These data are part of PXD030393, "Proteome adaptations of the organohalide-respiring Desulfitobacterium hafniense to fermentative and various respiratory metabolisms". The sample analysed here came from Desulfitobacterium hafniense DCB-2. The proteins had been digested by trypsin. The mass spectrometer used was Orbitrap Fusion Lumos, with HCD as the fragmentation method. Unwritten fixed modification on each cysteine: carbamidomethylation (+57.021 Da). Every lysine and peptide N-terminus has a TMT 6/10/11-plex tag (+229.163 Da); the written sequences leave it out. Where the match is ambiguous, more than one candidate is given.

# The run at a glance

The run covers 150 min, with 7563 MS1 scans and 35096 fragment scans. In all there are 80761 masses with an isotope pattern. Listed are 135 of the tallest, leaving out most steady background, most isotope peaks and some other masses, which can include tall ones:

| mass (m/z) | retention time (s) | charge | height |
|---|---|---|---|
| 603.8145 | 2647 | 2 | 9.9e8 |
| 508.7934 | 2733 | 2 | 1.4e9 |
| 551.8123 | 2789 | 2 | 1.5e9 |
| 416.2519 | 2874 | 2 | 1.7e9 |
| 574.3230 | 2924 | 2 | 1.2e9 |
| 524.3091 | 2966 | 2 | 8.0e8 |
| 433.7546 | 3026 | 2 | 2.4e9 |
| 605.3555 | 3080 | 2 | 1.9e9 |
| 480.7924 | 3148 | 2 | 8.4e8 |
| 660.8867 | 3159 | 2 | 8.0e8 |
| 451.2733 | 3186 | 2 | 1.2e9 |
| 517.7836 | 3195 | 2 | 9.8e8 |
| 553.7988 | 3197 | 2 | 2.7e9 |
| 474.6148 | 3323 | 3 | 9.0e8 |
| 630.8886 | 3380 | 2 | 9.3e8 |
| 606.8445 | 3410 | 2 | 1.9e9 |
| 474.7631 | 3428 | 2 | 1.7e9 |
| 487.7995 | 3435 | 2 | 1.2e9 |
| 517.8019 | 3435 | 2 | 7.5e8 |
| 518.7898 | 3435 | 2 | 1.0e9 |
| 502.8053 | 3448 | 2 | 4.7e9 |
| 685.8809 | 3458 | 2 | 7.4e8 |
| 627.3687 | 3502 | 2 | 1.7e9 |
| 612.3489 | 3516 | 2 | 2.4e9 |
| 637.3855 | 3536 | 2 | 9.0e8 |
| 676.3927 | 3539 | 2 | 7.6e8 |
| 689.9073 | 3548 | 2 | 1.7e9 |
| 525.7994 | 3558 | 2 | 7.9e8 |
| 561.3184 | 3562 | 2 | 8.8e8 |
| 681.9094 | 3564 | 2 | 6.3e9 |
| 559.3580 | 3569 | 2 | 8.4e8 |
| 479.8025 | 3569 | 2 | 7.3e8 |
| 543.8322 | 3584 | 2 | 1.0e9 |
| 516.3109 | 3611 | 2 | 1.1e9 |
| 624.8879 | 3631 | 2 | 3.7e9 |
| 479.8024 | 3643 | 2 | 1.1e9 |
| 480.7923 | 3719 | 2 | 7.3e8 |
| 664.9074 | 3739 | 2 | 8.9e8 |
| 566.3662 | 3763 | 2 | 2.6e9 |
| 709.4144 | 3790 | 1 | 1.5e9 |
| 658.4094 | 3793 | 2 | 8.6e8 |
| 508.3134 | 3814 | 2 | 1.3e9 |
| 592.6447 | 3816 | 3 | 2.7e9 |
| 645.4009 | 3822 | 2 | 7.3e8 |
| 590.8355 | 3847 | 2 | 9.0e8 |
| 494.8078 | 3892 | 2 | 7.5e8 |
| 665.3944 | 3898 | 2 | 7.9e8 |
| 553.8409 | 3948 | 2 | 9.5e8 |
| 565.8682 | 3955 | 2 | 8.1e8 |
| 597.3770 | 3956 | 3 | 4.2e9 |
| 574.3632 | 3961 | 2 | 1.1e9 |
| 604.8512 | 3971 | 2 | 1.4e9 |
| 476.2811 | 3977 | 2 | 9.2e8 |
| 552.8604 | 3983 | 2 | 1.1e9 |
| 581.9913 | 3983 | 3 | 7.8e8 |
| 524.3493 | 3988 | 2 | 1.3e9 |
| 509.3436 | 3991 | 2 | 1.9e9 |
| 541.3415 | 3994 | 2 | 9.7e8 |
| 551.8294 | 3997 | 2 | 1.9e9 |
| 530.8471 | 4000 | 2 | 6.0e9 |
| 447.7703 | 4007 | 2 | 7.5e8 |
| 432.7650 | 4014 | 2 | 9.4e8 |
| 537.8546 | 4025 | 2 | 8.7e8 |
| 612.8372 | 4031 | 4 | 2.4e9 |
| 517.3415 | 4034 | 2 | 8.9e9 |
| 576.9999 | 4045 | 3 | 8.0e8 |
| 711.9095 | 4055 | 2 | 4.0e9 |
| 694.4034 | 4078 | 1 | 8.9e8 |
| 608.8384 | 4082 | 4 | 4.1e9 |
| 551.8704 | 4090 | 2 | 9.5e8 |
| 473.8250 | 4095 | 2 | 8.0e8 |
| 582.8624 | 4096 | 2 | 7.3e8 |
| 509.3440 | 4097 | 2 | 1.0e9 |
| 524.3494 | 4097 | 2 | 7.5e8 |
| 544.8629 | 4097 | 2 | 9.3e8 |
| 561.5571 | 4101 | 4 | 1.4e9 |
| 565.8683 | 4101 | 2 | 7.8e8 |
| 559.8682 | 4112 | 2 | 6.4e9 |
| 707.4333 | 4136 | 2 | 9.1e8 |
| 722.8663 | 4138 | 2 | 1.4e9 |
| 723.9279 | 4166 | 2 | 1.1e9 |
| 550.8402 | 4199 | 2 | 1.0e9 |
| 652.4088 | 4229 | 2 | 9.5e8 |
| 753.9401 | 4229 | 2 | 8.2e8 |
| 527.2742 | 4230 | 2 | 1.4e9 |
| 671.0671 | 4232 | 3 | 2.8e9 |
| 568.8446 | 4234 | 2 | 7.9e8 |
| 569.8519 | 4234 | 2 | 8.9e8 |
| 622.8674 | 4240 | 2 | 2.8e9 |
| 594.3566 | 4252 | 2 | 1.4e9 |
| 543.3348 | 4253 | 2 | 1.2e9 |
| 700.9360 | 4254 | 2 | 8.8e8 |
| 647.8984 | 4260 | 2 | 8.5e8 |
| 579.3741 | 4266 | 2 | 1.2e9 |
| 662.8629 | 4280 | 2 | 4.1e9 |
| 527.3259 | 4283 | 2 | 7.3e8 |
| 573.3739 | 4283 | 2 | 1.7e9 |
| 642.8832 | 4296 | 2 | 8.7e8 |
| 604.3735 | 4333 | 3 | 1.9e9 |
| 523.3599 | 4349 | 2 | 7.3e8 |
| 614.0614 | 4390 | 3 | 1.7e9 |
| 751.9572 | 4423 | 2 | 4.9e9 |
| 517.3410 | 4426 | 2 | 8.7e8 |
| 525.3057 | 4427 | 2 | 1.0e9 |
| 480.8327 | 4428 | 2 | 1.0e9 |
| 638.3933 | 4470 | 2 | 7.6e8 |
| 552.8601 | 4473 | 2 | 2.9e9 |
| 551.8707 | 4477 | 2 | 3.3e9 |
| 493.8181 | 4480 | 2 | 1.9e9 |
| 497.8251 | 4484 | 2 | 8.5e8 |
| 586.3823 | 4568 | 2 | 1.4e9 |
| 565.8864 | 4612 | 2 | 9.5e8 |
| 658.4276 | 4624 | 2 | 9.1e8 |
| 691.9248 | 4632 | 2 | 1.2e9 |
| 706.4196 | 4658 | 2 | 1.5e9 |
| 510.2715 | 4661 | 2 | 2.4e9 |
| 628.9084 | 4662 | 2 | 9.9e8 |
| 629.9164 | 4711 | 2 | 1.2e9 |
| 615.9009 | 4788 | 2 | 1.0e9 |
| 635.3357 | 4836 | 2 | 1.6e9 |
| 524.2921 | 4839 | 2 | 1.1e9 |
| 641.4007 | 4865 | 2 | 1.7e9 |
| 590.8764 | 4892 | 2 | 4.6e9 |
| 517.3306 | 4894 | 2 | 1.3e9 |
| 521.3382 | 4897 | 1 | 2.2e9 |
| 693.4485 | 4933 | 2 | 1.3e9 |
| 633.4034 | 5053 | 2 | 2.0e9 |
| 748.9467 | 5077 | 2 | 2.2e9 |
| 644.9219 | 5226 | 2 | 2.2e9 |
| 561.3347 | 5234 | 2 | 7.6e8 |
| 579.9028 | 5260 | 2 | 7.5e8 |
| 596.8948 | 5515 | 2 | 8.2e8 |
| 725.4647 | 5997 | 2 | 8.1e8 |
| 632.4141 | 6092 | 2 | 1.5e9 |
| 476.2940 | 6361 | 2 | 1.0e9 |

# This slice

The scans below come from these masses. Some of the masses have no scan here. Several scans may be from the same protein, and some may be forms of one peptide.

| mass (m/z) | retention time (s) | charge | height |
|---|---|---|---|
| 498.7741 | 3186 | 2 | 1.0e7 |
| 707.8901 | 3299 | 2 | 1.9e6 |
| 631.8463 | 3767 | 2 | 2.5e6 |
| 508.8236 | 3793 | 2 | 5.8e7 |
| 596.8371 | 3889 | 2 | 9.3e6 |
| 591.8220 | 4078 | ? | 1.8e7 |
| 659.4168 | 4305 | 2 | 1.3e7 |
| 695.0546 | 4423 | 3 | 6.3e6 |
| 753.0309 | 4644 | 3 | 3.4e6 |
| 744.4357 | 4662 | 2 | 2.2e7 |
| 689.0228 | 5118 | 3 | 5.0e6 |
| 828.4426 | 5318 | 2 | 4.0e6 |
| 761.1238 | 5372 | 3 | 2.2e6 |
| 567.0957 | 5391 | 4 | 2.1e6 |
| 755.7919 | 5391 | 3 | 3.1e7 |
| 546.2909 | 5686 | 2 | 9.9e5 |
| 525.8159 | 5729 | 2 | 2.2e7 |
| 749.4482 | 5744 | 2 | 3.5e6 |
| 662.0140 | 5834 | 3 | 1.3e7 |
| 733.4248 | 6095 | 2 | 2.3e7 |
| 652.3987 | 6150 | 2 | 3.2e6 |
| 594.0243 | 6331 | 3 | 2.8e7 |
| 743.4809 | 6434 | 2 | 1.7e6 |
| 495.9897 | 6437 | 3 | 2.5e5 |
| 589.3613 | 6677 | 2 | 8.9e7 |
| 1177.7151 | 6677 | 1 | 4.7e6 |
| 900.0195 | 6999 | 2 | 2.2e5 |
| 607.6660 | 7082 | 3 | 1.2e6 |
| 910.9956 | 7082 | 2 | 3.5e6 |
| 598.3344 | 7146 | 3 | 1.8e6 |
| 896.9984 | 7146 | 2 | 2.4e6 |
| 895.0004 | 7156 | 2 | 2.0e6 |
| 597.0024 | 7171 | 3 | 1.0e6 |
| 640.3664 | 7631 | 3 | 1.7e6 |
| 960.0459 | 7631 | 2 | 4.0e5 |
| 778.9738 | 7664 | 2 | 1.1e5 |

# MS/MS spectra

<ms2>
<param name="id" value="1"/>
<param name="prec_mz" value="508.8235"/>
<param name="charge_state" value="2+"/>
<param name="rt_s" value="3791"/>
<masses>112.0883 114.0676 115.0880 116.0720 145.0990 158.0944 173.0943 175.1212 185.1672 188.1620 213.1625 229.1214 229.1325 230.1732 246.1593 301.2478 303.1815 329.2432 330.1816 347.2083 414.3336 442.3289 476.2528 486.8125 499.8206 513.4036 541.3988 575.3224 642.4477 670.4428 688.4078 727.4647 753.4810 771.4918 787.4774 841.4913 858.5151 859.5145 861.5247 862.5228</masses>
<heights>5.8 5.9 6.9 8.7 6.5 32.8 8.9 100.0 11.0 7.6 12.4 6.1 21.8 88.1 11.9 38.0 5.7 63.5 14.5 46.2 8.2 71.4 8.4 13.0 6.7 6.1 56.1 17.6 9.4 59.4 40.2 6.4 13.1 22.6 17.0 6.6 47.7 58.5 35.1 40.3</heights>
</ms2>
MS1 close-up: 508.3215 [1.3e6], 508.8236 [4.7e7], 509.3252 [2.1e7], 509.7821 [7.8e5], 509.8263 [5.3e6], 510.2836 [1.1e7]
Matched peaks: {"175.12": "y1 +R", "246.16": "y2 +A", "347.21": "y3 +T", "476.25": "y4 +E", "575.32": "y5 +V", "688.41": "y6 +I", "329.24": "b1 +V", "442.33": "b2 +I", "541.40": "b3 +V", "670.44": "b4 +E", "771.49": "b5 +T", "158.09": "y1-NH3", "229.13": "y2-NH3", "330.18": "y3-NH3", "753.48": "b5-H2O", "301.25": "a1", "414.33": "a2", "513.40": "a3", "642.45": "a4", "499.82": "p-H2O++", "145.10": "internal TA-CO", "173.09": "internal TA", "185.17": "internal IV-CO", "213.16": "internal IV", "229.12": "internal VE", "112.09": "immonium R-NH3", "230.17": "cleaved tag"}
Best candidate: VIVETAR (confidence 99%)

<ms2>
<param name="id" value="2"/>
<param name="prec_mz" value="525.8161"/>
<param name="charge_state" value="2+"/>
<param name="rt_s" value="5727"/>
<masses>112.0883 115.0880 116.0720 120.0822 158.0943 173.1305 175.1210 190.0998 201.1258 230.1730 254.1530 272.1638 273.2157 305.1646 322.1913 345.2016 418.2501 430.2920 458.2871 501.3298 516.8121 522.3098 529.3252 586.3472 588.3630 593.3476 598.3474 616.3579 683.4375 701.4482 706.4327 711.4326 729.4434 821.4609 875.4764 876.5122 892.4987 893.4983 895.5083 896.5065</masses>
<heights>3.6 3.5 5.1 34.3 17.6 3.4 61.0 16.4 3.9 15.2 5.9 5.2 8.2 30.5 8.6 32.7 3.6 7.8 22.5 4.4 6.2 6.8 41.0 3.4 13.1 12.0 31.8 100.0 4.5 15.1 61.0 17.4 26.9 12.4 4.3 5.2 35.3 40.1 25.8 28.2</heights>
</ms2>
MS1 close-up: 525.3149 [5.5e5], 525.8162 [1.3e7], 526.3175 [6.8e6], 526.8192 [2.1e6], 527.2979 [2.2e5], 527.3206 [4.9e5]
Matched peaks: {"175.12": "y1 +R", "322.19": "y2 +F", "522.31": "y4 +SI", "593.35": "y5 +A", "706.43": "y6 +L", "345.20": "b1 +D", "458.29": "b2 +L", "529.33": "b3 +A", "616.36": "b4 +S", "729.44": "b5 +I", "876.51": "b6 +F", "158.09": "y1-NH3", "305.16": "y2-NH3", "418.25": "y3-NH3", "598.35": "b4-H2O", "711.43": "b5-H2O", "430.29": "a2", "501.33": "a3", "588.36": "a4", "701.45": "a5", "516.81": "p-H2O++", "173.13": "internal SI-CO", "201.13": "internal SI", "254.15": "internal LAS-H2O", "272.16": "internal LAS", "112.09": "immonium R-NH3", "120.08": "immonium F", "230.17": "cleaved tag"}
Best candidate: DLASIFR (confidence 99%)

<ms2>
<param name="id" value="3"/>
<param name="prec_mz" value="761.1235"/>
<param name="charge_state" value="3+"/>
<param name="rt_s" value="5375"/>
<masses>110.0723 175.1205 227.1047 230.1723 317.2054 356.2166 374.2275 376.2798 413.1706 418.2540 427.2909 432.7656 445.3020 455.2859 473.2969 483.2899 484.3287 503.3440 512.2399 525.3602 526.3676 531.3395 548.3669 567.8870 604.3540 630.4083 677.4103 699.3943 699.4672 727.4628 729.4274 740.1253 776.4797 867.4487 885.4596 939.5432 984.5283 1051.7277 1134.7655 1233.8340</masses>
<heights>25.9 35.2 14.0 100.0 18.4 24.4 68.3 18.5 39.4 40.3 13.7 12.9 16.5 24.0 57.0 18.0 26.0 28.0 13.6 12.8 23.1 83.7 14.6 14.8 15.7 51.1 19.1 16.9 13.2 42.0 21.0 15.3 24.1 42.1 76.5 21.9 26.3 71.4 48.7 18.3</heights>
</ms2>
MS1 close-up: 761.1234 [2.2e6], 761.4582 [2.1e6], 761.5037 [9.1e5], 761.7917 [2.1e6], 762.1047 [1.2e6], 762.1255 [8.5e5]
Matched peaks: nothing assigned
Best candidate: not identified

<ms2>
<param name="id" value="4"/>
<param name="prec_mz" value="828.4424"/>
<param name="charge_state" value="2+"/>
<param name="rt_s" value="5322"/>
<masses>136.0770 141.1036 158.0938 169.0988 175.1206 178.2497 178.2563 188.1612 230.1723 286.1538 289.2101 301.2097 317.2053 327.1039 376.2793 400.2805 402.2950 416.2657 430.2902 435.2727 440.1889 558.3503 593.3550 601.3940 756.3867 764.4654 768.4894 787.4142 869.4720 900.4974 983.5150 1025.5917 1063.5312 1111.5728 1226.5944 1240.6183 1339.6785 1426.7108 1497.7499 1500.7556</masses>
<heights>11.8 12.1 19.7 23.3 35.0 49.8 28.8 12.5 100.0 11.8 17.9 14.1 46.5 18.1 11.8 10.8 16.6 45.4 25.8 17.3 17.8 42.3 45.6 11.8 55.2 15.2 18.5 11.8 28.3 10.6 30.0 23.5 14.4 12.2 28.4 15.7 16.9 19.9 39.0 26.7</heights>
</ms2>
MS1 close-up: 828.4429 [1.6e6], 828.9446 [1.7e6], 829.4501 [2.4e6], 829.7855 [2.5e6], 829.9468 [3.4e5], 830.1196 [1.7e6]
Matched peaks: {"175.12": "y1 +R", "416.27": "y4 +LGA", "787.41": "y7 +NQE", "900.50": "y8 +L", "1063.53": "y9 +M[Dioxidation]", "1226.59": "y10 +Y", "1339.68": "y11 +L", "317.21": "b1 +S", "430.29": "b2 +L", "593.36": "b3 +Y", "756.39": "b4 +M[Dioxidation]", "869.47": "b5 +L", "983.52": "b6 +N", "1111.57": "b7 +Q", "1240.62": "b8 +E", "158.09": "y1-NH3", "286.15": "y3-NH3", "289.21": "a1", "402.30": "a2", "327.10": "internal YM[Dioxidation]", "440.19": "internal LYM[Dioxidation]", "136.08": "immonium Y", "230.17": "cleaved tag"}
Best candidate: SLYM[Dioxidation]LNQELGAR (confidence 90%)

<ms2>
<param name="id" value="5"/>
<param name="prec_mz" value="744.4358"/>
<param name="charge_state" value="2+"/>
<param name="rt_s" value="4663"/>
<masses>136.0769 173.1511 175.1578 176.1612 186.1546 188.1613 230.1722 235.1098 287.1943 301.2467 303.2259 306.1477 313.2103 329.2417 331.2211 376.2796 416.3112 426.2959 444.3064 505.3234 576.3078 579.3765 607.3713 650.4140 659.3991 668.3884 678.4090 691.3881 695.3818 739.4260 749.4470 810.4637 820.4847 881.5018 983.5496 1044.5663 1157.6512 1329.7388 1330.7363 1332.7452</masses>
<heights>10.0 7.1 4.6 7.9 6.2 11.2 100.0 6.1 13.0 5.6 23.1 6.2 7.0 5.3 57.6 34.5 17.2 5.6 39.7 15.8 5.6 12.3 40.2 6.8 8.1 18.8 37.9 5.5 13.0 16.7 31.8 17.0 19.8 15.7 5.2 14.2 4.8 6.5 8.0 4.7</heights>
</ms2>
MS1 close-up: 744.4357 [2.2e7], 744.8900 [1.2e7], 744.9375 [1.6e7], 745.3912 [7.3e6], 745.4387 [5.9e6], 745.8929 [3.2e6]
Matched peaks: {"376.28": "y1 +K", "505.32": "y2 +E", "668.39": "y3 +Y", "739.43": "y4 +A", "810.46": "y5 +A", "881.50": "y6 +A", "1044.57": "y7 +Y", "1157.65": "y8 +I", "331.22": "b1 +T", "444.31": "b2 +I", "607.37": "b3 +Y", "678.41": "b4 +A", "749.45": "b5 +A", "820.48": "b6 +A", "983.55": "b7 +Y", "426.30": "b2-H2O", "303.23": "a1", "416.31": "a2", "579.38": "a3", "650.41": "a4", "235.11": "internal YA", "306.15": "internal YAA", "136.08": "immonium Y", "230.17": "cleaved tag"}
Best candidate: TIYAAAYEK (confidence 99%)

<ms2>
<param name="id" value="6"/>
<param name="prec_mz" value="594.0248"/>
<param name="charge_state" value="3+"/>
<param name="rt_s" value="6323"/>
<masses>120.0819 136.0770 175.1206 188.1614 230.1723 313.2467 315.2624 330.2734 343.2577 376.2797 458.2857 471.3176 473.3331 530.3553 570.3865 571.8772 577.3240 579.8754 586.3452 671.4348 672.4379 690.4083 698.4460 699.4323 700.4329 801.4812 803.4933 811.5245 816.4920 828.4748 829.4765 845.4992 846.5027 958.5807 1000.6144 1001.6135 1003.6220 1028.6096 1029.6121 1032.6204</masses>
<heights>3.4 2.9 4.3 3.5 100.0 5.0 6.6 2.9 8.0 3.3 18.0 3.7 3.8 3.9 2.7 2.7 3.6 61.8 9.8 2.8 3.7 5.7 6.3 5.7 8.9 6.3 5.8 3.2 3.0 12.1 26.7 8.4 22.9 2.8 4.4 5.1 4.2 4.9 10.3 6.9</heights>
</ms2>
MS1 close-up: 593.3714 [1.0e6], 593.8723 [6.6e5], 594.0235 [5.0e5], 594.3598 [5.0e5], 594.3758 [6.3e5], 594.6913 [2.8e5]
Matched peaks: {"376.28": "y1 +K", "473.33": "y2 +P", "530.36": "y3 +G", "343.26": "b1 +I", "471.32": "b2 +Q", "570.39": "b3 +V", "698.45": "b4 +Q", "811.52": "b5 +L", "315.26": "a1", "120.08": "immonium F", "136.08": "immonium Y", "230.17": "cleaved tag"}
Best candidate: IQVQLFEYGPK (confidence 90%)

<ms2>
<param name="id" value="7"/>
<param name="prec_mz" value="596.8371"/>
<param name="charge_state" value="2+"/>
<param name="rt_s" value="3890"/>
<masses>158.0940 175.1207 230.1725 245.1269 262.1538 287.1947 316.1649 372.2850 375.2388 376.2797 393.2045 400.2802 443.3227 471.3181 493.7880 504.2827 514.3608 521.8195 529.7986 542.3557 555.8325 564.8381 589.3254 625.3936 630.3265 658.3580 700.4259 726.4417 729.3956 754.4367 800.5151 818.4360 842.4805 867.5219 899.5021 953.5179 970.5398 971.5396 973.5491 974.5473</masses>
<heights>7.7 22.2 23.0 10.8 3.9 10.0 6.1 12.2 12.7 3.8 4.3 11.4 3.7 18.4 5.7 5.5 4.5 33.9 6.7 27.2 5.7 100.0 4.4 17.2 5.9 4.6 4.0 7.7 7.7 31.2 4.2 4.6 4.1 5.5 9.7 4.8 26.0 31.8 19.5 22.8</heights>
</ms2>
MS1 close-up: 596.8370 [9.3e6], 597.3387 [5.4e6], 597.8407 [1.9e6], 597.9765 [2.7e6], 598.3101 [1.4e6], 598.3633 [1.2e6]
Matched peaks: {"175.12": "y1 +R", "262.15": "y2 +S", "375.24": "y3 +L", "504.28": "y4 +E", "287.19": "b1 +G", "400.28": "b2 +L", "471.32": "b3 +A", "542.36": "b4 +A", "818.44": "b6 +M[Oxidation]E", "158.09": "y1-NH3", "245.13": "y2-NH3", "658.36": "y6-CH4SO", "729.40": "y7-CH4SO", "842.48": "y8-CH4SO", "625.39": "b5-CH4SO", "754.44": "b6-CH4SO", "867.52": "b7-CH4SO", "372.29": "a2", "443.32": "a3", "514.36": "a4", "564.84": "p-CH4SO++", "230.17": "cleaved tag"}
Best candidate: GLAAM[Oxidation]ELSR (confidence 99%)

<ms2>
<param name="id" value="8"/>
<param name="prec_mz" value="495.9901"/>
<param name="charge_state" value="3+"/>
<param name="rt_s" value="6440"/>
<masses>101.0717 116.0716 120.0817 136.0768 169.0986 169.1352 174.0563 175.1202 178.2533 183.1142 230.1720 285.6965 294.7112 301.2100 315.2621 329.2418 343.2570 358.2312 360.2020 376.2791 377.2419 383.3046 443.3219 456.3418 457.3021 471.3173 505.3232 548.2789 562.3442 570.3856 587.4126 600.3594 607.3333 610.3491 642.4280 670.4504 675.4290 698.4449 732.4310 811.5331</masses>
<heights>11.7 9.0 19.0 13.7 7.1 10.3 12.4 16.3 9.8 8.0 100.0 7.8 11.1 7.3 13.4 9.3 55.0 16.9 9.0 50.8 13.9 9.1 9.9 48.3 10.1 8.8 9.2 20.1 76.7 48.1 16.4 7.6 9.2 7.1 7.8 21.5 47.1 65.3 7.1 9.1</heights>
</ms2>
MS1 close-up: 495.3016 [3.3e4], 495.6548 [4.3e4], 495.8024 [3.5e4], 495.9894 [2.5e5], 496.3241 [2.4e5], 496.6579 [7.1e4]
Matched peaks: {"376.28": "y1 +K", "505.32": "y2 +E", "562.34": "y3 +G", "675.43": "y4 +L", "343.26": "b1 +I", "456.34": "b2 +L", "570.39": "b3 +N", "698.44": "b4 +Q", "811.53": "b5 +I", "315.26": "a1", "670.45": "a4", "101.07": "immonium Q", "230.17": "cleaved tag"}
Best candidate: ILNQILGEK (confidence 99%)

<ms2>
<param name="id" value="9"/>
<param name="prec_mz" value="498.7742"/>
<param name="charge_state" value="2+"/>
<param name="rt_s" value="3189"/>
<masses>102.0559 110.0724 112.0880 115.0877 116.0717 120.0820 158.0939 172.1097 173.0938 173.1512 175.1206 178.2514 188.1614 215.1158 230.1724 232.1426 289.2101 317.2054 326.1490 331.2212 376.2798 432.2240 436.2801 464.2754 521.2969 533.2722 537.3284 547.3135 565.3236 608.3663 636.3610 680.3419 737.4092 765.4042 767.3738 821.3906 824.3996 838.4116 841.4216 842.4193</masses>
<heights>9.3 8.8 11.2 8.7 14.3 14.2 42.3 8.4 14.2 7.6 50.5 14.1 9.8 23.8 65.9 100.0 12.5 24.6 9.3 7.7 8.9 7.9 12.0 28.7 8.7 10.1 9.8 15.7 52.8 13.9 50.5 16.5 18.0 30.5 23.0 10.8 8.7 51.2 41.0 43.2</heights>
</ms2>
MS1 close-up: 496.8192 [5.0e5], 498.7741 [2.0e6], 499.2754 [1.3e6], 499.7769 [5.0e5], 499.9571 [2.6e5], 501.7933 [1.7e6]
Matched peaks: {"175.12": "y1 +R", "232.14": "y2 +G", "432.22": "y4 +AE", "533.27": "y5 +T", "680.34": "y6 +F", "317.21": "b1 +S", "464.28": "b2 +F", "565.32": "b3 +T", "636.36": "b4 +A", "765.40": "b5 +E", "158.09": "y1-NH3", "215.12": "y2-NH3", "547.31": "b3-H2O", "289.21": "a1", "436.28": "a2", "537.33": "a3", "608.37": "a4", "737.41": "a5", "173.09": "internal TA", "102.06": "immonium E", "112.09": "immonium R-NH3", "120.08": "immonium F", "230.17": "cleaved tag"}
Best candidate: SFTAEGR (confidence 99%)

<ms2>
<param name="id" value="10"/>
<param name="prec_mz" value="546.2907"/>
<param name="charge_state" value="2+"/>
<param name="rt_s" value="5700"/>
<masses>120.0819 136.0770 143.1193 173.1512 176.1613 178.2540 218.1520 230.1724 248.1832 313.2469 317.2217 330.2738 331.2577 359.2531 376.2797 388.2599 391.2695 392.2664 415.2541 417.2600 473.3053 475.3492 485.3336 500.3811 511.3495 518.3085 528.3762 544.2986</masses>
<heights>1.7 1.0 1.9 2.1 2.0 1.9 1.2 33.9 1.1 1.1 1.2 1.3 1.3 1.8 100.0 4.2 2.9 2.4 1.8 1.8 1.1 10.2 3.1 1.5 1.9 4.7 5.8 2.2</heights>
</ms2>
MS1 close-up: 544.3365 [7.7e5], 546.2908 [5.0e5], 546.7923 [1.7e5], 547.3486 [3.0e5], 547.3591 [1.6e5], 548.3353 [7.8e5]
Matched peaks: nothing assigned
Best candidate: no peptide assigned

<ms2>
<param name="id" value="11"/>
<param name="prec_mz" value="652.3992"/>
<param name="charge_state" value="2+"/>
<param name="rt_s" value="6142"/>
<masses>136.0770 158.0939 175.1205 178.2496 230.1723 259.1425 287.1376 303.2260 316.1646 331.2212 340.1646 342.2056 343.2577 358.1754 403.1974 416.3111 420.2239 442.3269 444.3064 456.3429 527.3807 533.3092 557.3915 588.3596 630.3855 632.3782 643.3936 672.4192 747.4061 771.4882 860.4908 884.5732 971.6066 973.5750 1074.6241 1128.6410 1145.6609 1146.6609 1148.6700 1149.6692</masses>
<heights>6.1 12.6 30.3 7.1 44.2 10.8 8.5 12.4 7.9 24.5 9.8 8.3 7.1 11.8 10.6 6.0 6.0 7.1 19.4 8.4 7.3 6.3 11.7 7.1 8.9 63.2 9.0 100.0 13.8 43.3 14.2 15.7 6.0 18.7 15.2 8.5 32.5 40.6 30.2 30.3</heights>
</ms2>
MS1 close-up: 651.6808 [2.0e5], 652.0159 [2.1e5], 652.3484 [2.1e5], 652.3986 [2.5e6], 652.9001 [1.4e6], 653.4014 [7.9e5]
Matched peaks: {"175.12": "y1 +R", "420.22": "y4 +SGT", "533.31": "y5 +I", "632.38": "y6 +V", "747.41": "y7 +D", "860.49": "y8 +L", "973.58": "y9 +L", "331.22": "b1 +T", "444.31": "b2 +L", "557.39": "b3 +L", "672.42": "b4 +D", "771.49": "b5 +V", "884.57": "b6 +I", "971.61": "b7 +S", "158.09": "y1-NH3", "259.14": "y2-NH3", "316.16": "y3-NH3", "403.20": "y4-NH3", "303.23": "a1", "416.31": "a2", "643.39": "p-H2O++", "342.21": "internal LLD", "230.17": "cleaved tag"}
Best candidate: TLLDVISGTR (confidence 99%)

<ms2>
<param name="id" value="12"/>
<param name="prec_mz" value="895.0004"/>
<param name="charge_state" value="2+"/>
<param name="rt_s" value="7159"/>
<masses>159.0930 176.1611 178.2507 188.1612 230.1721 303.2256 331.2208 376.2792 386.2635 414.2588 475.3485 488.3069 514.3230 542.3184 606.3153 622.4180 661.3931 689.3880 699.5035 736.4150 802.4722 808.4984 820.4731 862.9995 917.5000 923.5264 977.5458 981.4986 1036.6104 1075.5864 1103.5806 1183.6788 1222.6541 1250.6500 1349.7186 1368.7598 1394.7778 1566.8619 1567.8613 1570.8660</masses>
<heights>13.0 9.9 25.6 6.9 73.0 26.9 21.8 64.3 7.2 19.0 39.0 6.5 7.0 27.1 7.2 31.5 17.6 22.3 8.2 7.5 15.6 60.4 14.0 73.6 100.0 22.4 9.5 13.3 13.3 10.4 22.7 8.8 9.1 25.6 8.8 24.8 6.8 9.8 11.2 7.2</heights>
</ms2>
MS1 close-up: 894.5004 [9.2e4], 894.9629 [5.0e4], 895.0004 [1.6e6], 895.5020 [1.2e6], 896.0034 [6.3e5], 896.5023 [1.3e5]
Matched peaks: {"376.28": "y1 +K", "475.35": "y2 +V", "622.42": "y3 +F", "808.50": "y4 +W", "923.53": "y5 +D", "1036.61": "y6 +L", "1183.68": "y7 +F", "331.22": "b1 +T", "606.32": "b3 +M[Oxidation]Q", "981.50": "b6 +FLD", "1394.78": "y9-CH4SO", "414.26": "b2-CH4SO", "542.32": "b3-CH4SO", "689.39": "b4-CH4SO", "802.47": "b5-CH4SO", "917.50": "b6-CH4SO", "1103.58": "b7-CH4SO", "1250.65": "b8-CH4SO", "1349.72": "b9-CH4SO", "303.23": "a1", "863.00": "p-CH4SO++", "159.09": "immonium W", "230.17": "cleaved tag"}
Best candidate: TM[Oxidation]QFLDWFVK (confidence 99%)

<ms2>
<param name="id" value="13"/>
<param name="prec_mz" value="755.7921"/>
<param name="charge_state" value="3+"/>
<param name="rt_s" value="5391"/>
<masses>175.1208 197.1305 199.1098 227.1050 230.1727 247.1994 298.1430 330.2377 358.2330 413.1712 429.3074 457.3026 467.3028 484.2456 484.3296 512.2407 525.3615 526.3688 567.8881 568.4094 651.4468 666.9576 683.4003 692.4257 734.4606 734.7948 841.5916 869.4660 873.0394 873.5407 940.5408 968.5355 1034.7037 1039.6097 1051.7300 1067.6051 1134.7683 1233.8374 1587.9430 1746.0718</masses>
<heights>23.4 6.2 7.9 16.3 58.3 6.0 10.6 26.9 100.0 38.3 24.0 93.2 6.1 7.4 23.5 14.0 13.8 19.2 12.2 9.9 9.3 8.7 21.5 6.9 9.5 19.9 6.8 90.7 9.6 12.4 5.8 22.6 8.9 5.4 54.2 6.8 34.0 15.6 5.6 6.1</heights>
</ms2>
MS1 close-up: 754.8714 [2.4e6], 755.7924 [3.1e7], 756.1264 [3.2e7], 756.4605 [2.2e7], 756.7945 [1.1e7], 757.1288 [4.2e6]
Matched peaks: {"175.12": "y1 +R", "484.33": "y4 +PVI", "841.59": "y5 +K", "1051.73": "y7 +PL", "526.37": "y7++", "358.23": "b1 +Q", "457.30": "b2 +V", "683.40": "b4 +PE", "869.47": "b6 +AD", "968.54": "b7 +V", "1067.61": "b8 +V", "467.30": "y4-NH3", "1034.70": "y7-NH3", "1134.77": "y8-CH4SO", "1233.84": "y9-CH4SO", "330.24": "a1", "429.31": "a2", "940.54": "a7", "1039.61": "a8", "734.46": "p-CH4SO+++", "197.13": "internal VP", "199.11": "internal PE-CO", "227.11": "internal PE", "298.14": "internal PEA", "413.17": "internal PEAD", "512.24": "internal PEADV", "568.41": "internal PLK", "230.17": "cleaved tag", "734.79": "p-CH4SO+++ isotope"}
Best candidate: QVPEADVVM[Oxidation]PLKPVIR (confidence 99%)

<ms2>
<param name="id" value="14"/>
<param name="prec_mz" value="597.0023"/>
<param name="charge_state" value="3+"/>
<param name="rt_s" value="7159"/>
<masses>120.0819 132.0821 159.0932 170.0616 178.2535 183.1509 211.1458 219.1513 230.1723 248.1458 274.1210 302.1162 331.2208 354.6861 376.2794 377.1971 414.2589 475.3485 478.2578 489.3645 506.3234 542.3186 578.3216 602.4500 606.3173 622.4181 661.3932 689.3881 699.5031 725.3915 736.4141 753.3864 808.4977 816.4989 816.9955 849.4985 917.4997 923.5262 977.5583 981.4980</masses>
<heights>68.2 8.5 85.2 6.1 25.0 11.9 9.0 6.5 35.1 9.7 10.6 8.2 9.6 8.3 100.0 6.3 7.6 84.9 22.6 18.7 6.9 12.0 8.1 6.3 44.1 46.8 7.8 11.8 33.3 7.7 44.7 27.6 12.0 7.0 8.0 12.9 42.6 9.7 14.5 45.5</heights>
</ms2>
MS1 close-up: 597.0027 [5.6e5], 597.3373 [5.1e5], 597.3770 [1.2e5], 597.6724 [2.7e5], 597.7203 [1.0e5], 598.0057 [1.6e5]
The same neutral mass as scan 12, in a different charge state and at about the same time. Recurring here: that scan's b1, b3, b6, y1, y2, y3, y4 and y5.
Matched peaks: {"376.28": "y1 +K", "475.35": "y2 +V", "622.42": "y3 +F", "808.50": "y4 +W", "923.53": "y5 +D", "331.22": "b1 +T", "478.26": "b2 +M[Oxidation]", "606.32": "b3 +Q", "753.39": "b4 +F", "981.50": "b6 +LD", "414.26": "b2-CH4SO", "542.32": "b3-CH4SO", "689.39": "b4-CH4SO", "917.50": "b6-CH4SO", "578.32": "a3", "725.39": "a4", "274.12": "internal DW-CO", "302.12": "internal DW", "120.08": "immonium F", "159.09": "immonium W", "230.17": "cleaved tag"}
Best candidate: TM[Oxidation]QFLDWFVK (confidence 99%)

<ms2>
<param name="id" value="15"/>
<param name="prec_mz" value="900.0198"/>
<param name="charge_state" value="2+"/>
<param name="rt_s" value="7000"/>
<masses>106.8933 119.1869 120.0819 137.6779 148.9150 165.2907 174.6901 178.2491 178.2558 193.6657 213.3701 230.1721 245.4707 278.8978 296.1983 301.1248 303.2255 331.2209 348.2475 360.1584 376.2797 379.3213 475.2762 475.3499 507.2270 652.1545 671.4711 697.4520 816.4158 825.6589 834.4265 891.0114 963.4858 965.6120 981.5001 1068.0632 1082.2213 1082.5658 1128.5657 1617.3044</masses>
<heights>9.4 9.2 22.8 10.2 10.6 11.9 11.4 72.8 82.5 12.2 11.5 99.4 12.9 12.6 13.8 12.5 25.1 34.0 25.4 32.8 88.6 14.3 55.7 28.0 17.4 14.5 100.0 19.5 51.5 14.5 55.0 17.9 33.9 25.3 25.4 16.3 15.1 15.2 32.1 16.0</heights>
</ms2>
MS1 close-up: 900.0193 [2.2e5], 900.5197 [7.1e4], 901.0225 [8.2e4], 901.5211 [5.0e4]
Matched peaks: nothing assigned
Best candidate: not identified

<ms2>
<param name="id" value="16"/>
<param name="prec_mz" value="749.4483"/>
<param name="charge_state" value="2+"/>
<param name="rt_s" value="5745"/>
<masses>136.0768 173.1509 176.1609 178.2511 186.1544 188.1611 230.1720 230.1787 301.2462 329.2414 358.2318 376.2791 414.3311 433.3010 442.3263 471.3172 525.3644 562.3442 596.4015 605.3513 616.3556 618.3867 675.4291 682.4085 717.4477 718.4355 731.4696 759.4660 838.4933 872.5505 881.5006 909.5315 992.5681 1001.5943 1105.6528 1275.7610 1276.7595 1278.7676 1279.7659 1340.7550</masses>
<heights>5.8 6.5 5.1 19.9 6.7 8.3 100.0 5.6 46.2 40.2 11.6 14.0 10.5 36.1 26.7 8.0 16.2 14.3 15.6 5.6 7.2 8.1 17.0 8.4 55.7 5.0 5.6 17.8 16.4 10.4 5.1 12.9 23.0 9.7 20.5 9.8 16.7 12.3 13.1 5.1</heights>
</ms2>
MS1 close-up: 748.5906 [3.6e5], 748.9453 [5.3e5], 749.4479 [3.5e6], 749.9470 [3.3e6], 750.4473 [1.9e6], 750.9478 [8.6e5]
Matched peaks: {"376.28": "y1 +K", "433.30": "y2 +G", "562.34": "y3 +E", "675.43": "y4 +L", "838.49": "y5 +Y", "909.53": "y6 +A", "329.24": "b1 +V", "442.33": "b2 +L", "992.57": "y7-CH4SO", "1105.65": "y8-CH4SO", "525.36": "b3-CH4SO", "596.40": "b4-CH4SO", "759.47": "b5-CH4SO", "872.55": "b6-CH4SO", "1001.59": "b7-CH4SO", "301.25": "a1", "414.33": "a2", "717.45": "p-CH4SO++", "136.08": "immonium Y", "230.17": "cleaved tag"}
Best candidate: VLM[Oxidation]AYLEGK (confidence 99%)

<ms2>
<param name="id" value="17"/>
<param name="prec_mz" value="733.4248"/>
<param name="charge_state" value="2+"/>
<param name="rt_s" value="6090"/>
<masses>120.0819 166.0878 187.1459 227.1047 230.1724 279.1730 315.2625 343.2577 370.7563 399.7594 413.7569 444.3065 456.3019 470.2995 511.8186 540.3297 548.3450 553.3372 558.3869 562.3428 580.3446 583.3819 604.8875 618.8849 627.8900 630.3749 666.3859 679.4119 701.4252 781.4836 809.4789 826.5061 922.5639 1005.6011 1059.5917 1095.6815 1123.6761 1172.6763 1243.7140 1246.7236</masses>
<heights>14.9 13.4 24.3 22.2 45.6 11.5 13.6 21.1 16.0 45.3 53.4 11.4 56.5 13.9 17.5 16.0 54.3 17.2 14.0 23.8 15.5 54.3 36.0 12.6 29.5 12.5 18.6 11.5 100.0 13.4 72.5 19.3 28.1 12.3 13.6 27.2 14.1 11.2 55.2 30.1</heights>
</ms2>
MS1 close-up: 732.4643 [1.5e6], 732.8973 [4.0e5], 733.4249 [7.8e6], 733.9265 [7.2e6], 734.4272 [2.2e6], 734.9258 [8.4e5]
Matched peaks: nothing assigned
Best candidate: not identified

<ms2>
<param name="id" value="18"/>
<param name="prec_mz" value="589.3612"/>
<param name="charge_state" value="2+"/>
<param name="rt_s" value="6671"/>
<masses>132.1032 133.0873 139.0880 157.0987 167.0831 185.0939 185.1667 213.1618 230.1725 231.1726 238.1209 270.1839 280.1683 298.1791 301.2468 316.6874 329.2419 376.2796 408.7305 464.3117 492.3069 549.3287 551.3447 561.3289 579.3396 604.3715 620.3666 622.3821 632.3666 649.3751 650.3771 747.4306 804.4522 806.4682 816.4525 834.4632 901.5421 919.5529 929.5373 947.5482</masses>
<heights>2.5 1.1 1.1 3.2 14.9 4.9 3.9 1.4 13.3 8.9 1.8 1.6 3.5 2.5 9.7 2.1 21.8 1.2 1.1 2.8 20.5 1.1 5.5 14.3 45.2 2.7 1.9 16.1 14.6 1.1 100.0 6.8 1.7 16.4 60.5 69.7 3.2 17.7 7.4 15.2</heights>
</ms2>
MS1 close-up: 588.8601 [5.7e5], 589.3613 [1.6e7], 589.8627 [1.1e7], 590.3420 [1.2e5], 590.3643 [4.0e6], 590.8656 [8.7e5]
Matched peaks: {"132.10": "y1 +L", "231.17": "y2 +V", "329.24": "b1 +V", "492.31": "b2 +Y", "579.34": "b3 +S", "650.38": "b4 +A", "747.43": "b5 +P", "834.46": "b6 +S", "947.55": "b7 +L", "213.16": "y2-H2O", "561.33": "b3-H2O", "632.37": "b4-H2O", "816.45": "b6-H2O", "929.54": "b7-H2O", "301.25": "a1", "464.31": "a2", "551.34": "a3", "622.38": "a4", "806.47": "a6", "919.55": "a7", "157.10": "internal PS-CO", "167.08": "internal PS-H2O", "185.09": "internal PS", "280.17": "internal PSL-H2O", "298.18": "internal PSL", "230.17": "cleaved tag"}
Best candidate: VYSAPSLVL (confidence 99%)

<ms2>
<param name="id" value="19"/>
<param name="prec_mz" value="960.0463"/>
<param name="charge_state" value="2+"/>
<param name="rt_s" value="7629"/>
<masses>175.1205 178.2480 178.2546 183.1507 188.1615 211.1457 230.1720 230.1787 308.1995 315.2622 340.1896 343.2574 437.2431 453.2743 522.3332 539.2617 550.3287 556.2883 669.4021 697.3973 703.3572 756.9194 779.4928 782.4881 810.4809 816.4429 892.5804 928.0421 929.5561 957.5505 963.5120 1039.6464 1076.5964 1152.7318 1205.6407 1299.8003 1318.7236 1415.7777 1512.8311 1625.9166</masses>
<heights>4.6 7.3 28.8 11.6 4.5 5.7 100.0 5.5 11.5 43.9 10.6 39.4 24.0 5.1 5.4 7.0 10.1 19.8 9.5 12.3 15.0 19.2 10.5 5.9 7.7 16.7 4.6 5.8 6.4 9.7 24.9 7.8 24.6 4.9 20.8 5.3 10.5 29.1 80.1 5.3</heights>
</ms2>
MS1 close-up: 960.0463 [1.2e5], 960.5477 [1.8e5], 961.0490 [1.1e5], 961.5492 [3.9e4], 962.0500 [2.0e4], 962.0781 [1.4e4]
Matched peaks: {"175.12": "y1 +R", "343.26": "b1 +L", "779.49": "b5", "892.58": "b6 +L", "1039.65": "b7 +F", "1152.73": "b8 +L", "1299.80": "b9 +F", "556.29": "y6-CH4SO", "703.36": "y7-CH4SO", "816.44": "y8-CH4SO", "963.51": "y9-CH4SO", "1076.60": "y10-CH4SO", "1205.64": "y11-CH4SO", "1318.72": "y12-CH4SO", "1415.78": "y13-CH4SO", "1512.83": "y14-CH4SO", "315.26": "a1", "928.04": "p-CH4SO++", "230.17": "cleaved tag"}
Best candidate: LPPIELFLFPGSGM[Oxidation]R (confidence 98%)

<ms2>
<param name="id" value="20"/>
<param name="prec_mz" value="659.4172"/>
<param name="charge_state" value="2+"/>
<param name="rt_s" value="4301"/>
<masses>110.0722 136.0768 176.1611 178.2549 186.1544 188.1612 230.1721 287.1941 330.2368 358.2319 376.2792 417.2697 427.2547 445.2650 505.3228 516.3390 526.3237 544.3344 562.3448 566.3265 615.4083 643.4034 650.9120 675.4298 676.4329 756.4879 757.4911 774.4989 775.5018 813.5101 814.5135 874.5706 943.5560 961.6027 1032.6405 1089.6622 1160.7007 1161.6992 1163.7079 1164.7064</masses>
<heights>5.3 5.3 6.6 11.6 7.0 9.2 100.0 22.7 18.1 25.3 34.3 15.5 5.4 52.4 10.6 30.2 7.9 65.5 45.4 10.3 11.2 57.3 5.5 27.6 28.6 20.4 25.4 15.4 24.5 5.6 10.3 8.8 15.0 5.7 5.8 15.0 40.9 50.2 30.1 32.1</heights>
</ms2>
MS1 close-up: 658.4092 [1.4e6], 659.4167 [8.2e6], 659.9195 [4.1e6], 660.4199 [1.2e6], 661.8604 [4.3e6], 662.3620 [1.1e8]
Matched peaks: {"376.28": "y1 +K", "505.32": "y2 +E", "562.34": "y3 +G", "675.43": "y4 +I", "774.50": "y5 +V", "287.19": "b1 +G", "358.23": "b2 +A", "445.27": "b3 +S", "544.33": "b4 +V", "643.40": "b5 +V", "756.49": "b6 +I", "813.51": "b7 +G", "427.25": "b3-H2O", "526.32": "b4-H2O", "330.24": "a2", "417.27": "a3", "516.34": "a4", "615.41": "a5", "230.17": "cleaved tag"}
Best candidate: GASVVIGEK (confidence 99%)

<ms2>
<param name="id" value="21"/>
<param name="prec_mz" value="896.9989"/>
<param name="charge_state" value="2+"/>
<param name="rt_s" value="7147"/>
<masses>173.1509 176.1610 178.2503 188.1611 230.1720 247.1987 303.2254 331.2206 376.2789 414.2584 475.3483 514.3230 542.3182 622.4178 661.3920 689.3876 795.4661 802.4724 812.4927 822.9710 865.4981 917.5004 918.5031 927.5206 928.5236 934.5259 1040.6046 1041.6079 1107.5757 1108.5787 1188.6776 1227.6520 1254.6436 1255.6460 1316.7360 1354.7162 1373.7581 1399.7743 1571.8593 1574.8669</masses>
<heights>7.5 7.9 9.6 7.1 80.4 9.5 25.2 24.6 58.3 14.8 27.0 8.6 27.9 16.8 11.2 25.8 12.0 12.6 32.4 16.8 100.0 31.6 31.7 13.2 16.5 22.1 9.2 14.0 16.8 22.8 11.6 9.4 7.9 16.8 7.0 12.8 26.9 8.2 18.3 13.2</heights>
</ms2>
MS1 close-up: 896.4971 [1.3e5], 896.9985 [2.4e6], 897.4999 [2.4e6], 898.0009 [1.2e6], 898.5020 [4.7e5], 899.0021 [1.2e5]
Against scan 12, the neutral mass is about 4.00 Da heavier. Recurring here: scan 12's b1, y1, y2 and y3. Moved by the same mass: that scan's y4 to 812.49, y5 to 927.52, y6 to 1040.60.
Matched peaks: {"376.28": "y1 +K", "475.35": "y2 +V", "622.42": "y3 +F", "812.49": "y4 +W[Trp->Kynurenin]", "927.52": "y5 +D", "1040.60": "y6 +L", "331.22": "b1 +T", "795.47": "y4-NH3", "414.26": "b2-CH4SO", "542.32": "b3-CH4SO", "689.39": "b4-CH4SO", "802.47": "b5-CH4SO", "917.50": "b6-CH4SO", "1107.58": "b7-CH4SO", "1254.64": "b8-CH4SO", "303.23": "a1", "230.17": "cleaved tag", "918.50": "b6-CH4SO isotope", "1108.58": "b7-CH4SO isotope"}
Best candidate: TM[Oxidation]QFLDW[Trp->Kynurenin]FVK (confidence 90%)

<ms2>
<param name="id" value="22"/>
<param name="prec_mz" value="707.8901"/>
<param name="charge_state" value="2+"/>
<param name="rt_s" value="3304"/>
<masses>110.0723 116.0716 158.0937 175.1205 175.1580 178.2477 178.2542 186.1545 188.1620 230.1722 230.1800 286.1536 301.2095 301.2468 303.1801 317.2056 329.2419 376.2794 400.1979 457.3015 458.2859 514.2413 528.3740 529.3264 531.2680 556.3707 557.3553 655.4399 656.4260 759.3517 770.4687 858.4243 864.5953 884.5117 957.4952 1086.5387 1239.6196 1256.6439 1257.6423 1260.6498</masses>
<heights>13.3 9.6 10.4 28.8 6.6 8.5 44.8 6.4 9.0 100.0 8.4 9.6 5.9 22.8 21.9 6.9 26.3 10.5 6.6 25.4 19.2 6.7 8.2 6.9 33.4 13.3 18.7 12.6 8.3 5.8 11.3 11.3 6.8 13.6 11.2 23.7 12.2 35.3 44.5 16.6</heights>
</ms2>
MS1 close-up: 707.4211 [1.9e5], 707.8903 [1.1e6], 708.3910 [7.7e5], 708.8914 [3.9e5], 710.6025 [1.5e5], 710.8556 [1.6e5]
Matched peaks: {"175.12": "y1 +R", "303.18": "y3 +GA", "531.27": "y5 +NN", "759.35": "y7 +NN", "858.42": "y8 +V", "957.50": "y9 +V", "1086.54": "y10 +Q[Deamidated]", "329.24": "b1 +V", "458.29": "b2 +Q[Deamidated]", "557.36": "b3 +V", "656.43": "b4 +V", "770.47": "b5 +N", "884.51": "b6 +N", "158.09": "y1-NH3", "286.15": "y3-NH3", "400.20": "y4-NH3", "514.24": "y5-NH3", "301.25": "a1", "230.17": "cleaved tag"}
Best candidate: VQ[Deamidated]VVNNNNGAR (confidence 99%)

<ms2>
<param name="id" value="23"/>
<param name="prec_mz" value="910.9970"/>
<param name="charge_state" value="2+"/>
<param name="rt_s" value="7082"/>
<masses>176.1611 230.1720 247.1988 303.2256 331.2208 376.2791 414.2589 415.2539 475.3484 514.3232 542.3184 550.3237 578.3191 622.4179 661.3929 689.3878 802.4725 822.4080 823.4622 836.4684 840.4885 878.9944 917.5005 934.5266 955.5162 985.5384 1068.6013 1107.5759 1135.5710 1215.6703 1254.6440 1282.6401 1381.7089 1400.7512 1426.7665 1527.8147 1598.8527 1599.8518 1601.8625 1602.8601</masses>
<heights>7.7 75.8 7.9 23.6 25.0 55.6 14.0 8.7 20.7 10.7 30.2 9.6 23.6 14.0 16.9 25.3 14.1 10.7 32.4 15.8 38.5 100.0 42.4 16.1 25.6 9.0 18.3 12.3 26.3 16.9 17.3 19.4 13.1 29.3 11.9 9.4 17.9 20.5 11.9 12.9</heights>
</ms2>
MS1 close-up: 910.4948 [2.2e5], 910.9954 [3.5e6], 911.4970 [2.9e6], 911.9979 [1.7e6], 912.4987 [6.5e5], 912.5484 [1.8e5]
Compared with scan 12, this peptide measures about 31.99 Da heavier. Shared peaks include scan 12's b1, y1, y2 and y3. Moved by the same mass: that scan's y4 to 840.49, y5 to 955.52, y6 to 1068.60, y7 to 1215.67.
Matched peaks: {"376.28": "y1 +K", "475.35": "y2 +V", "622.42": "y3 +F", "840.49": "y4 +W[Dioxidation]", "955.52": "y5 +D", "1068.60": "y6 +L", "1215.67": "y7 +F", "331.22": "b1 +T", "823.46": "y4-NH3", "1426.77": "y9-CH4SO", "414.26": "b2-CH4SO", "542.32": "b3-CH4SO", "689.39": "b4-CH4SO", "802.47": "b5-CH4SO", "917.50": "b6-CH4SO", "1135.57": "b7-CH4SO", "1282.64": "b8-CH4SO", "1381.71": "b9-CH4SO", "303.23": "a1", "578.32": "a3", "878.99": "p-CH4SO++", "230.17": "cleaved tag"}
Best candidate: TM[Oxidation]QFLDW[Dioxidation]FVK (confidence 90%)

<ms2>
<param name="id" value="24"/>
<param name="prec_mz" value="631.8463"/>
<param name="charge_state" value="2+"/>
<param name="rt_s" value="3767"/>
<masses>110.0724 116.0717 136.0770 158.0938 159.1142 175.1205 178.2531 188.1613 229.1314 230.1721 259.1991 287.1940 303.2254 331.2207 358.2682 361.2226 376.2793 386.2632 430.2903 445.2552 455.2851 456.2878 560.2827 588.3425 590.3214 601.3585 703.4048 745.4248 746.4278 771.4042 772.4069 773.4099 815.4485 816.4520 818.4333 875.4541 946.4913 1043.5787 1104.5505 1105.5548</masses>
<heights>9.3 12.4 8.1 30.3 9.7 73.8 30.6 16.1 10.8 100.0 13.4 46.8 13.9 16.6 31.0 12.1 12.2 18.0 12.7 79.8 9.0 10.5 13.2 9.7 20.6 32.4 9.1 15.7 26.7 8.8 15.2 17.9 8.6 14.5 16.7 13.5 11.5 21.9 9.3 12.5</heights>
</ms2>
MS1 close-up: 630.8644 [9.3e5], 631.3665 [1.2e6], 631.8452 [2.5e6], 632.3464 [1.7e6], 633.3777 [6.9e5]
Matched peaks: {"175.12": "y1 +R", "445.26": "y5", "560.28": "y6 +N[Deamidated]", "331.22": "b1 +T", "430.29": "b2 +V", "590.32": "b3 +C", "703.40": "b4 +L", "818.43": "b5 +N[Deamidated]", "875.45": "b6 +G", "946.49": "b7 +A", "158.09": "y1-NH3", "229.13": "y2-NH3", "303.23": "a1", "230.17": "cleaved tag"}
Best candidate: TVCLN[Deamidated]GAAAR (confidence 99%)

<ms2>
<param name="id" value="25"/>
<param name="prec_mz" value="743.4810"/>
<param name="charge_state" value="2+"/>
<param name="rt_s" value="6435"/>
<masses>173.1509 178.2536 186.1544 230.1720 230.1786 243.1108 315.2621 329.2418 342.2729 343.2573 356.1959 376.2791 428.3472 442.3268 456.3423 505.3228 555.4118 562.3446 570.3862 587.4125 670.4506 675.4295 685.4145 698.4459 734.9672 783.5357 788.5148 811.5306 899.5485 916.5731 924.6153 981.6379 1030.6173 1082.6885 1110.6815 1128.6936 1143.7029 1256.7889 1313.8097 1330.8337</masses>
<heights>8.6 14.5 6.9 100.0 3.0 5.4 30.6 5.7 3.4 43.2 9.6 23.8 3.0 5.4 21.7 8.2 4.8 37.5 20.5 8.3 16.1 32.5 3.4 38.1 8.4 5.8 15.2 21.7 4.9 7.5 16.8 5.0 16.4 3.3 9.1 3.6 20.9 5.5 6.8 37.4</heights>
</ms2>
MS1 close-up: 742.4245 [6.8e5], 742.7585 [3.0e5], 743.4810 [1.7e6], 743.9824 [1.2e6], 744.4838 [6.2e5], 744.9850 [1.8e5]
Same neutral mass as scan 8, at another charge and at about the same time. The peaks in common include that scan's b2, b3, b4, b5, y1, y2, y3 and y4.
Matched peaks: {"376.28": "y1 +K", "505.32": "y2 +E", "562.34": "y3 +G", "675.43": "y4 +L", "788.51": "y5 +I", "916.57": "y6 +Q", "1030.62": "y7 +N", "1143.70": "y8 +L", "343.26": "b1 +I", "456.34": "b2 +L", "570.39": "b3 +N", "698.45": "b4 +Q", "811.53": "b5 +I", "924.62": "b6 +L", "981.64": "b7 +G", "1110.68": "b8 +E", "899.55": "y6-NH3", "315.26": "a1", "428.35": "a2", "670.45": "a4", "783.54": "a5", "1082.69": "a8", "734.97": "p-NH3++", "243.11": "internal NQ", "356.20": "internal LNQ", "230.17": "cleaved tag"}
Best candidate: ILNQILGEK (confidence 99%)

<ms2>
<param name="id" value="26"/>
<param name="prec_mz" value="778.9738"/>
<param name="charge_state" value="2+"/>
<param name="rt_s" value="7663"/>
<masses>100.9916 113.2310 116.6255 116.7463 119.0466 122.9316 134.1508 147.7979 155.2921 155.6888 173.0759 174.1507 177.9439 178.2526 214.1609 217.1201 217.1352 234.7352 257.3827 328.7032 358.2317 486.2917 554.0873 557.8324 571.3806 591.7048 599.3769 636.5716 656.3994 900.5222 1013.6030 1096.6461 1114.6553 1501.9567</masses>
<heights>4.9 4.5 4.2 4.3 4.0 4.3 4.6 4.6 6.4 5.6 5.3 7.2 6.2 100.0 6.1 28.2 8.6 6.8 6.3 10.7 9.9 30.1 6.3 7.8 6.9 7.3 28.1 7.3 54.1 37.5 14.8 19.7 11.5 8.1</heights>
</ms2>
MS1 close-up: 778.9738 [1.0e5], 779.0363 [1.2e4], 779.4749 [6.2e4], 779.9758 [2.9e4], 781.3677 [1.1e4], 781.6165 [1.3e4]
Matched peaks: {"217.12": "y2 +PT", "358.23": "b2 +GA", "486.29": "b3 +Q", "599.38": "b4 +I", "656.40": "b5 +G", "900.52": "b7 +PF", "1013.60": "b8 +L", "1114.66": "b9 +T", "1096.65": "b9-H2O", "571.38": "a4"}
Best candidate: GAQIGPFLTLIPT (confidence 99%)

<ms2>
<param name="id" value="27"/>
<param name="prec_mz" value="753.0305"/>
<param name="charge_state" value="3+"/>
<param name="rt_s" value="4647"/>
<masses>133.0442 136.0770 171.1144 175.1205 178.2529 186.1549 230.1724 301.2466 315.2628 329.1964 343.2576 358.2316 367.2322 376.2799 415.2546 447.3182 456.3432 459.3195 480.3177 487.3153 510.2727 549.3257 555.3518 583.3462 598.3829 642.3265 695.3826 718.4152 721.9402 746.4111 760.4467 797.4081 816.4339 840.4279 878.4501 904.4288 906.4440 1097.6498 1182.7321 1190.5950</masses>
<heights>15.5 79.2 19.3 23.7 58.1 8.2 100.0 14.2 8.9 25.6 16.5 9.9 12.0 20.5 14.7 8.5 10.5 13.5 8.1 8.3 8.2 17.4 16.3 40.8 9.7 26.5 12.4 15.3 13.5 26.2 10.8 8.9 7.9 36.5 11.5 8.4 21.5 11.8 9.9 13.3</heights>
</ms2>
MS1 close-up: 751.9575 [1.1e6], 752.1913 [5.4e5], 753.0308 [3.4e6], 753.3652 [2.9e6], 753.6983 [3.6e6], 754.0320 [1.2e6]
Matched peaks: {"175.12": "y1 +R", "904.43": "y8", "358.23": "b1 +Q", "415.25": "b2 +G", "583.35": "b4 +PA", "746.41": "b5 +Y", "906.44": "b6 +C", "1190.60": "b10", "329.20": "y3-CH4SO", "642.33": "y6-CH4SO", "840.43": "y8-CH4SO", "555.35": "a4", "718.42": "a5", "878.45": "a6", "133.04": "immonium C(cam)", "136.08": "immonium Y", "230.17": "cleaved tag"}
Best candidate: QGPAYCLGGGYPTPTDAM[Oxidation]R (confidence 90%)

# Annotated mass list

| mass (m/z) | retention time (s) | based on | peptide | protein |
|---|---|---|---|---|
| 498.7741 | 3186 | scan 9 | SFTAEGR | PSP1 domain protein (B8FY26) |
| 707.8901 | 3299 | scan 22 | VQ[Deamidated]VVNNNNGAR | panD |
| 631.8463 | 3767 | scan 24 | TVCLN[Deamidated]GAAAR | panD |
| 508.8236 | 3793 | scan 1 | VIVETAR | PSP1 domain protein (B8FY26) |
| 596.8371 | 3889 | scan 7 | GLAAM[Oxidation]ELSR | murF |
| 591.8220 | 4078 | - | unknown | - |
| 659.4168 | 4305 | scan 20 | GASVVIGEK | murF |
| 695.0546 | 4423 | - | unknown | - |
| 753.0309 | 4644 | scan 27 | QGPAYCLGGGYPTPTDAM[Oxidation]R | Hydantoinase/oxoprolinase (B8FWE8) |
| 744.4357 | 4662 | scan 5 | TIYAAAYEK | Ferritin (B8FST0) |
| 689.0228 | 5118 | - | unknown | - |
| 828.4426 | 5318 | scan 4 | SLYM[Dioxidation]LNQELGAR | Ferritin (B8FST0) |
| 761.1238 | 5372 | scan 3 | unknown | - |
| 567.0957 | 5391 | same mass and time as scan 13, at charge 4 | QVPEADVVM[Oxidation]PLKPVIR | PSP1 domain protein (B8FY26) |
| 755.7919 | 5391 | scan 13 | QVPEADVVM[Oxidation]PLKPVIR | PSP1 domain protein (B8FY26) |
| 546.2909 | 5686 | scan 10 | unknown | - |
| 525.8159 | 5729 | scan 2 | DLASIFR | PSP1 domain protein (B8FY26) |
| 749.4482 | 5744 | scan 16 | VLM[Oxidation]AYLEGK | RNA polymerase, sigma-24 subunit, ECF subfamily (B8G1U6) |
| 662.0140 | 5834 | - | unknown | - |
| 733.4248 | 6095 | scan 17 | unknown | - |
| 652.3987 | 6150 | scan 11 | TLLDVISGTR | RNA polymerase, sigma-24 subunit, ECF subfamily (B8G1U6) |
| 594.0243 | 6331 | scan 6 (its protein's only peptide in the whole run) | IQVQLFEYGPK | Transcriptional regulator, LysR family (B8FY74) (rests on one peptide) |
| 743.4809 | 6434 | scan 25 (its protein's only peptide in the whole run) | ILNQILGEK | Uncharacterized protein (B8FNW5) (rests on one peptide) |
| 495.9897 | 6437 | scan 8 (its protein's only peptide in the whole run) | ILNQILGEK | Uncharacterized protein (B8FNW5) (rests on one peptide) |
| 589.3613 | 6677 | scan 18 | VYSAPSLVL | Ferritin (B8FST0) |
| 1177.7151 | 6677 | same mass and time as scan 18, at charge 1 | VYSAPSLVL | Ferritin (B8FST0) |
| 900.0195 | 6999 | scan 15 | unknown | - |
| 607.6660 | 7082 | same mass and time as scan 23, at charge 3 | TM[Oxidation]QFLDW[Dioxidation]FVK | Ferritin (B8FST0) |
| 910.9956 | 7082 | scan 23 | TM[Oxidation]QFLDW[Dioxidation]FVK | Ferritin (B8FST0) |
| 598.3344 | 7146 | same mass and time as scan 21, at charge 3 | TM[Oxidation]QFLDW[Trp->Kynurenin]FVK | Ferritin (B8FST0) |
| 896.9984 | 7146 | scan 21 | TM[Oxidation]QFLDW[Trp->Kynurenin]FVK | Ferritin (B8FST0) |
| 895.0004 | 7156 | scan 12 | TM[Oxidation]QFLDWFVK | Ferritin (B8FST0) |
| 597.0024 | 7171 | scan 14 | TM[Oxidation]QFLDWFVK | Ferritin (B8FST0) |
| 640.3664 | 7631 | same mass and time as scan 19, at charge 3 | LPPIELFLFPGSGM[Oxidation]R | Hydantoinase/oxoprolinase (B8FWE8) |
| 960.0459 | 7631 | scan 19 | LPPIELFLFPGSGM[Oxidation]R | Hydantoinase/oxoprolinase (B8FWE8) |
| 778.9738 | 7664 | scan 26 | GAQIGPFLTLIPT | Hydantoinase/oxoprolinase (B8FWE8) |

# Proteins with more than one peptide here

- Scans 1, 2, 9 and 13: 4 peptides of PSP1 domain protein (Dhaf_0062, B8FY26). These scans cover residues 31-37, 50-65, 117-123 and 132-138 of its 282 residues.
- Scans 4, 5, 12, 14, 18, 21 and 23: 4 peptides of Ferritin (Dhaf_2260, B8FST0). These scans cover residues 103-111, 116-125 and 150-170 of its 170 residues.
- Scans 7 and 20: 2 peptides of UDP-N-acetylmuramoyl-tripeptide--D-alanyl-D-alanine ligase (murF, B8FT60). These scans cover residues 60-68 and 330-338 of its 482 residues.
- Scans 11 and 16: 2 peptides of RNA polymerase, sigma-24 subunit, ECF subfamily (Dhaf_0402, B8G1U6). These scans cover residues 132-141 and 173-181 of its 217 residues.
- Scans 19, 26 and 27: 3 peptides of Hydantoinase/oxoprolinase (Dhaf_2734, B8FWE8). These scans cover residues 74-88, 281-293 and 324-342 of its 559 residues.
- Scans 22 and 24: 2 peptides of Aspartate 1-decarboxylase (panD, B8FZE1). These scans cover residues 44-54 and 68-77 of its 127 residues.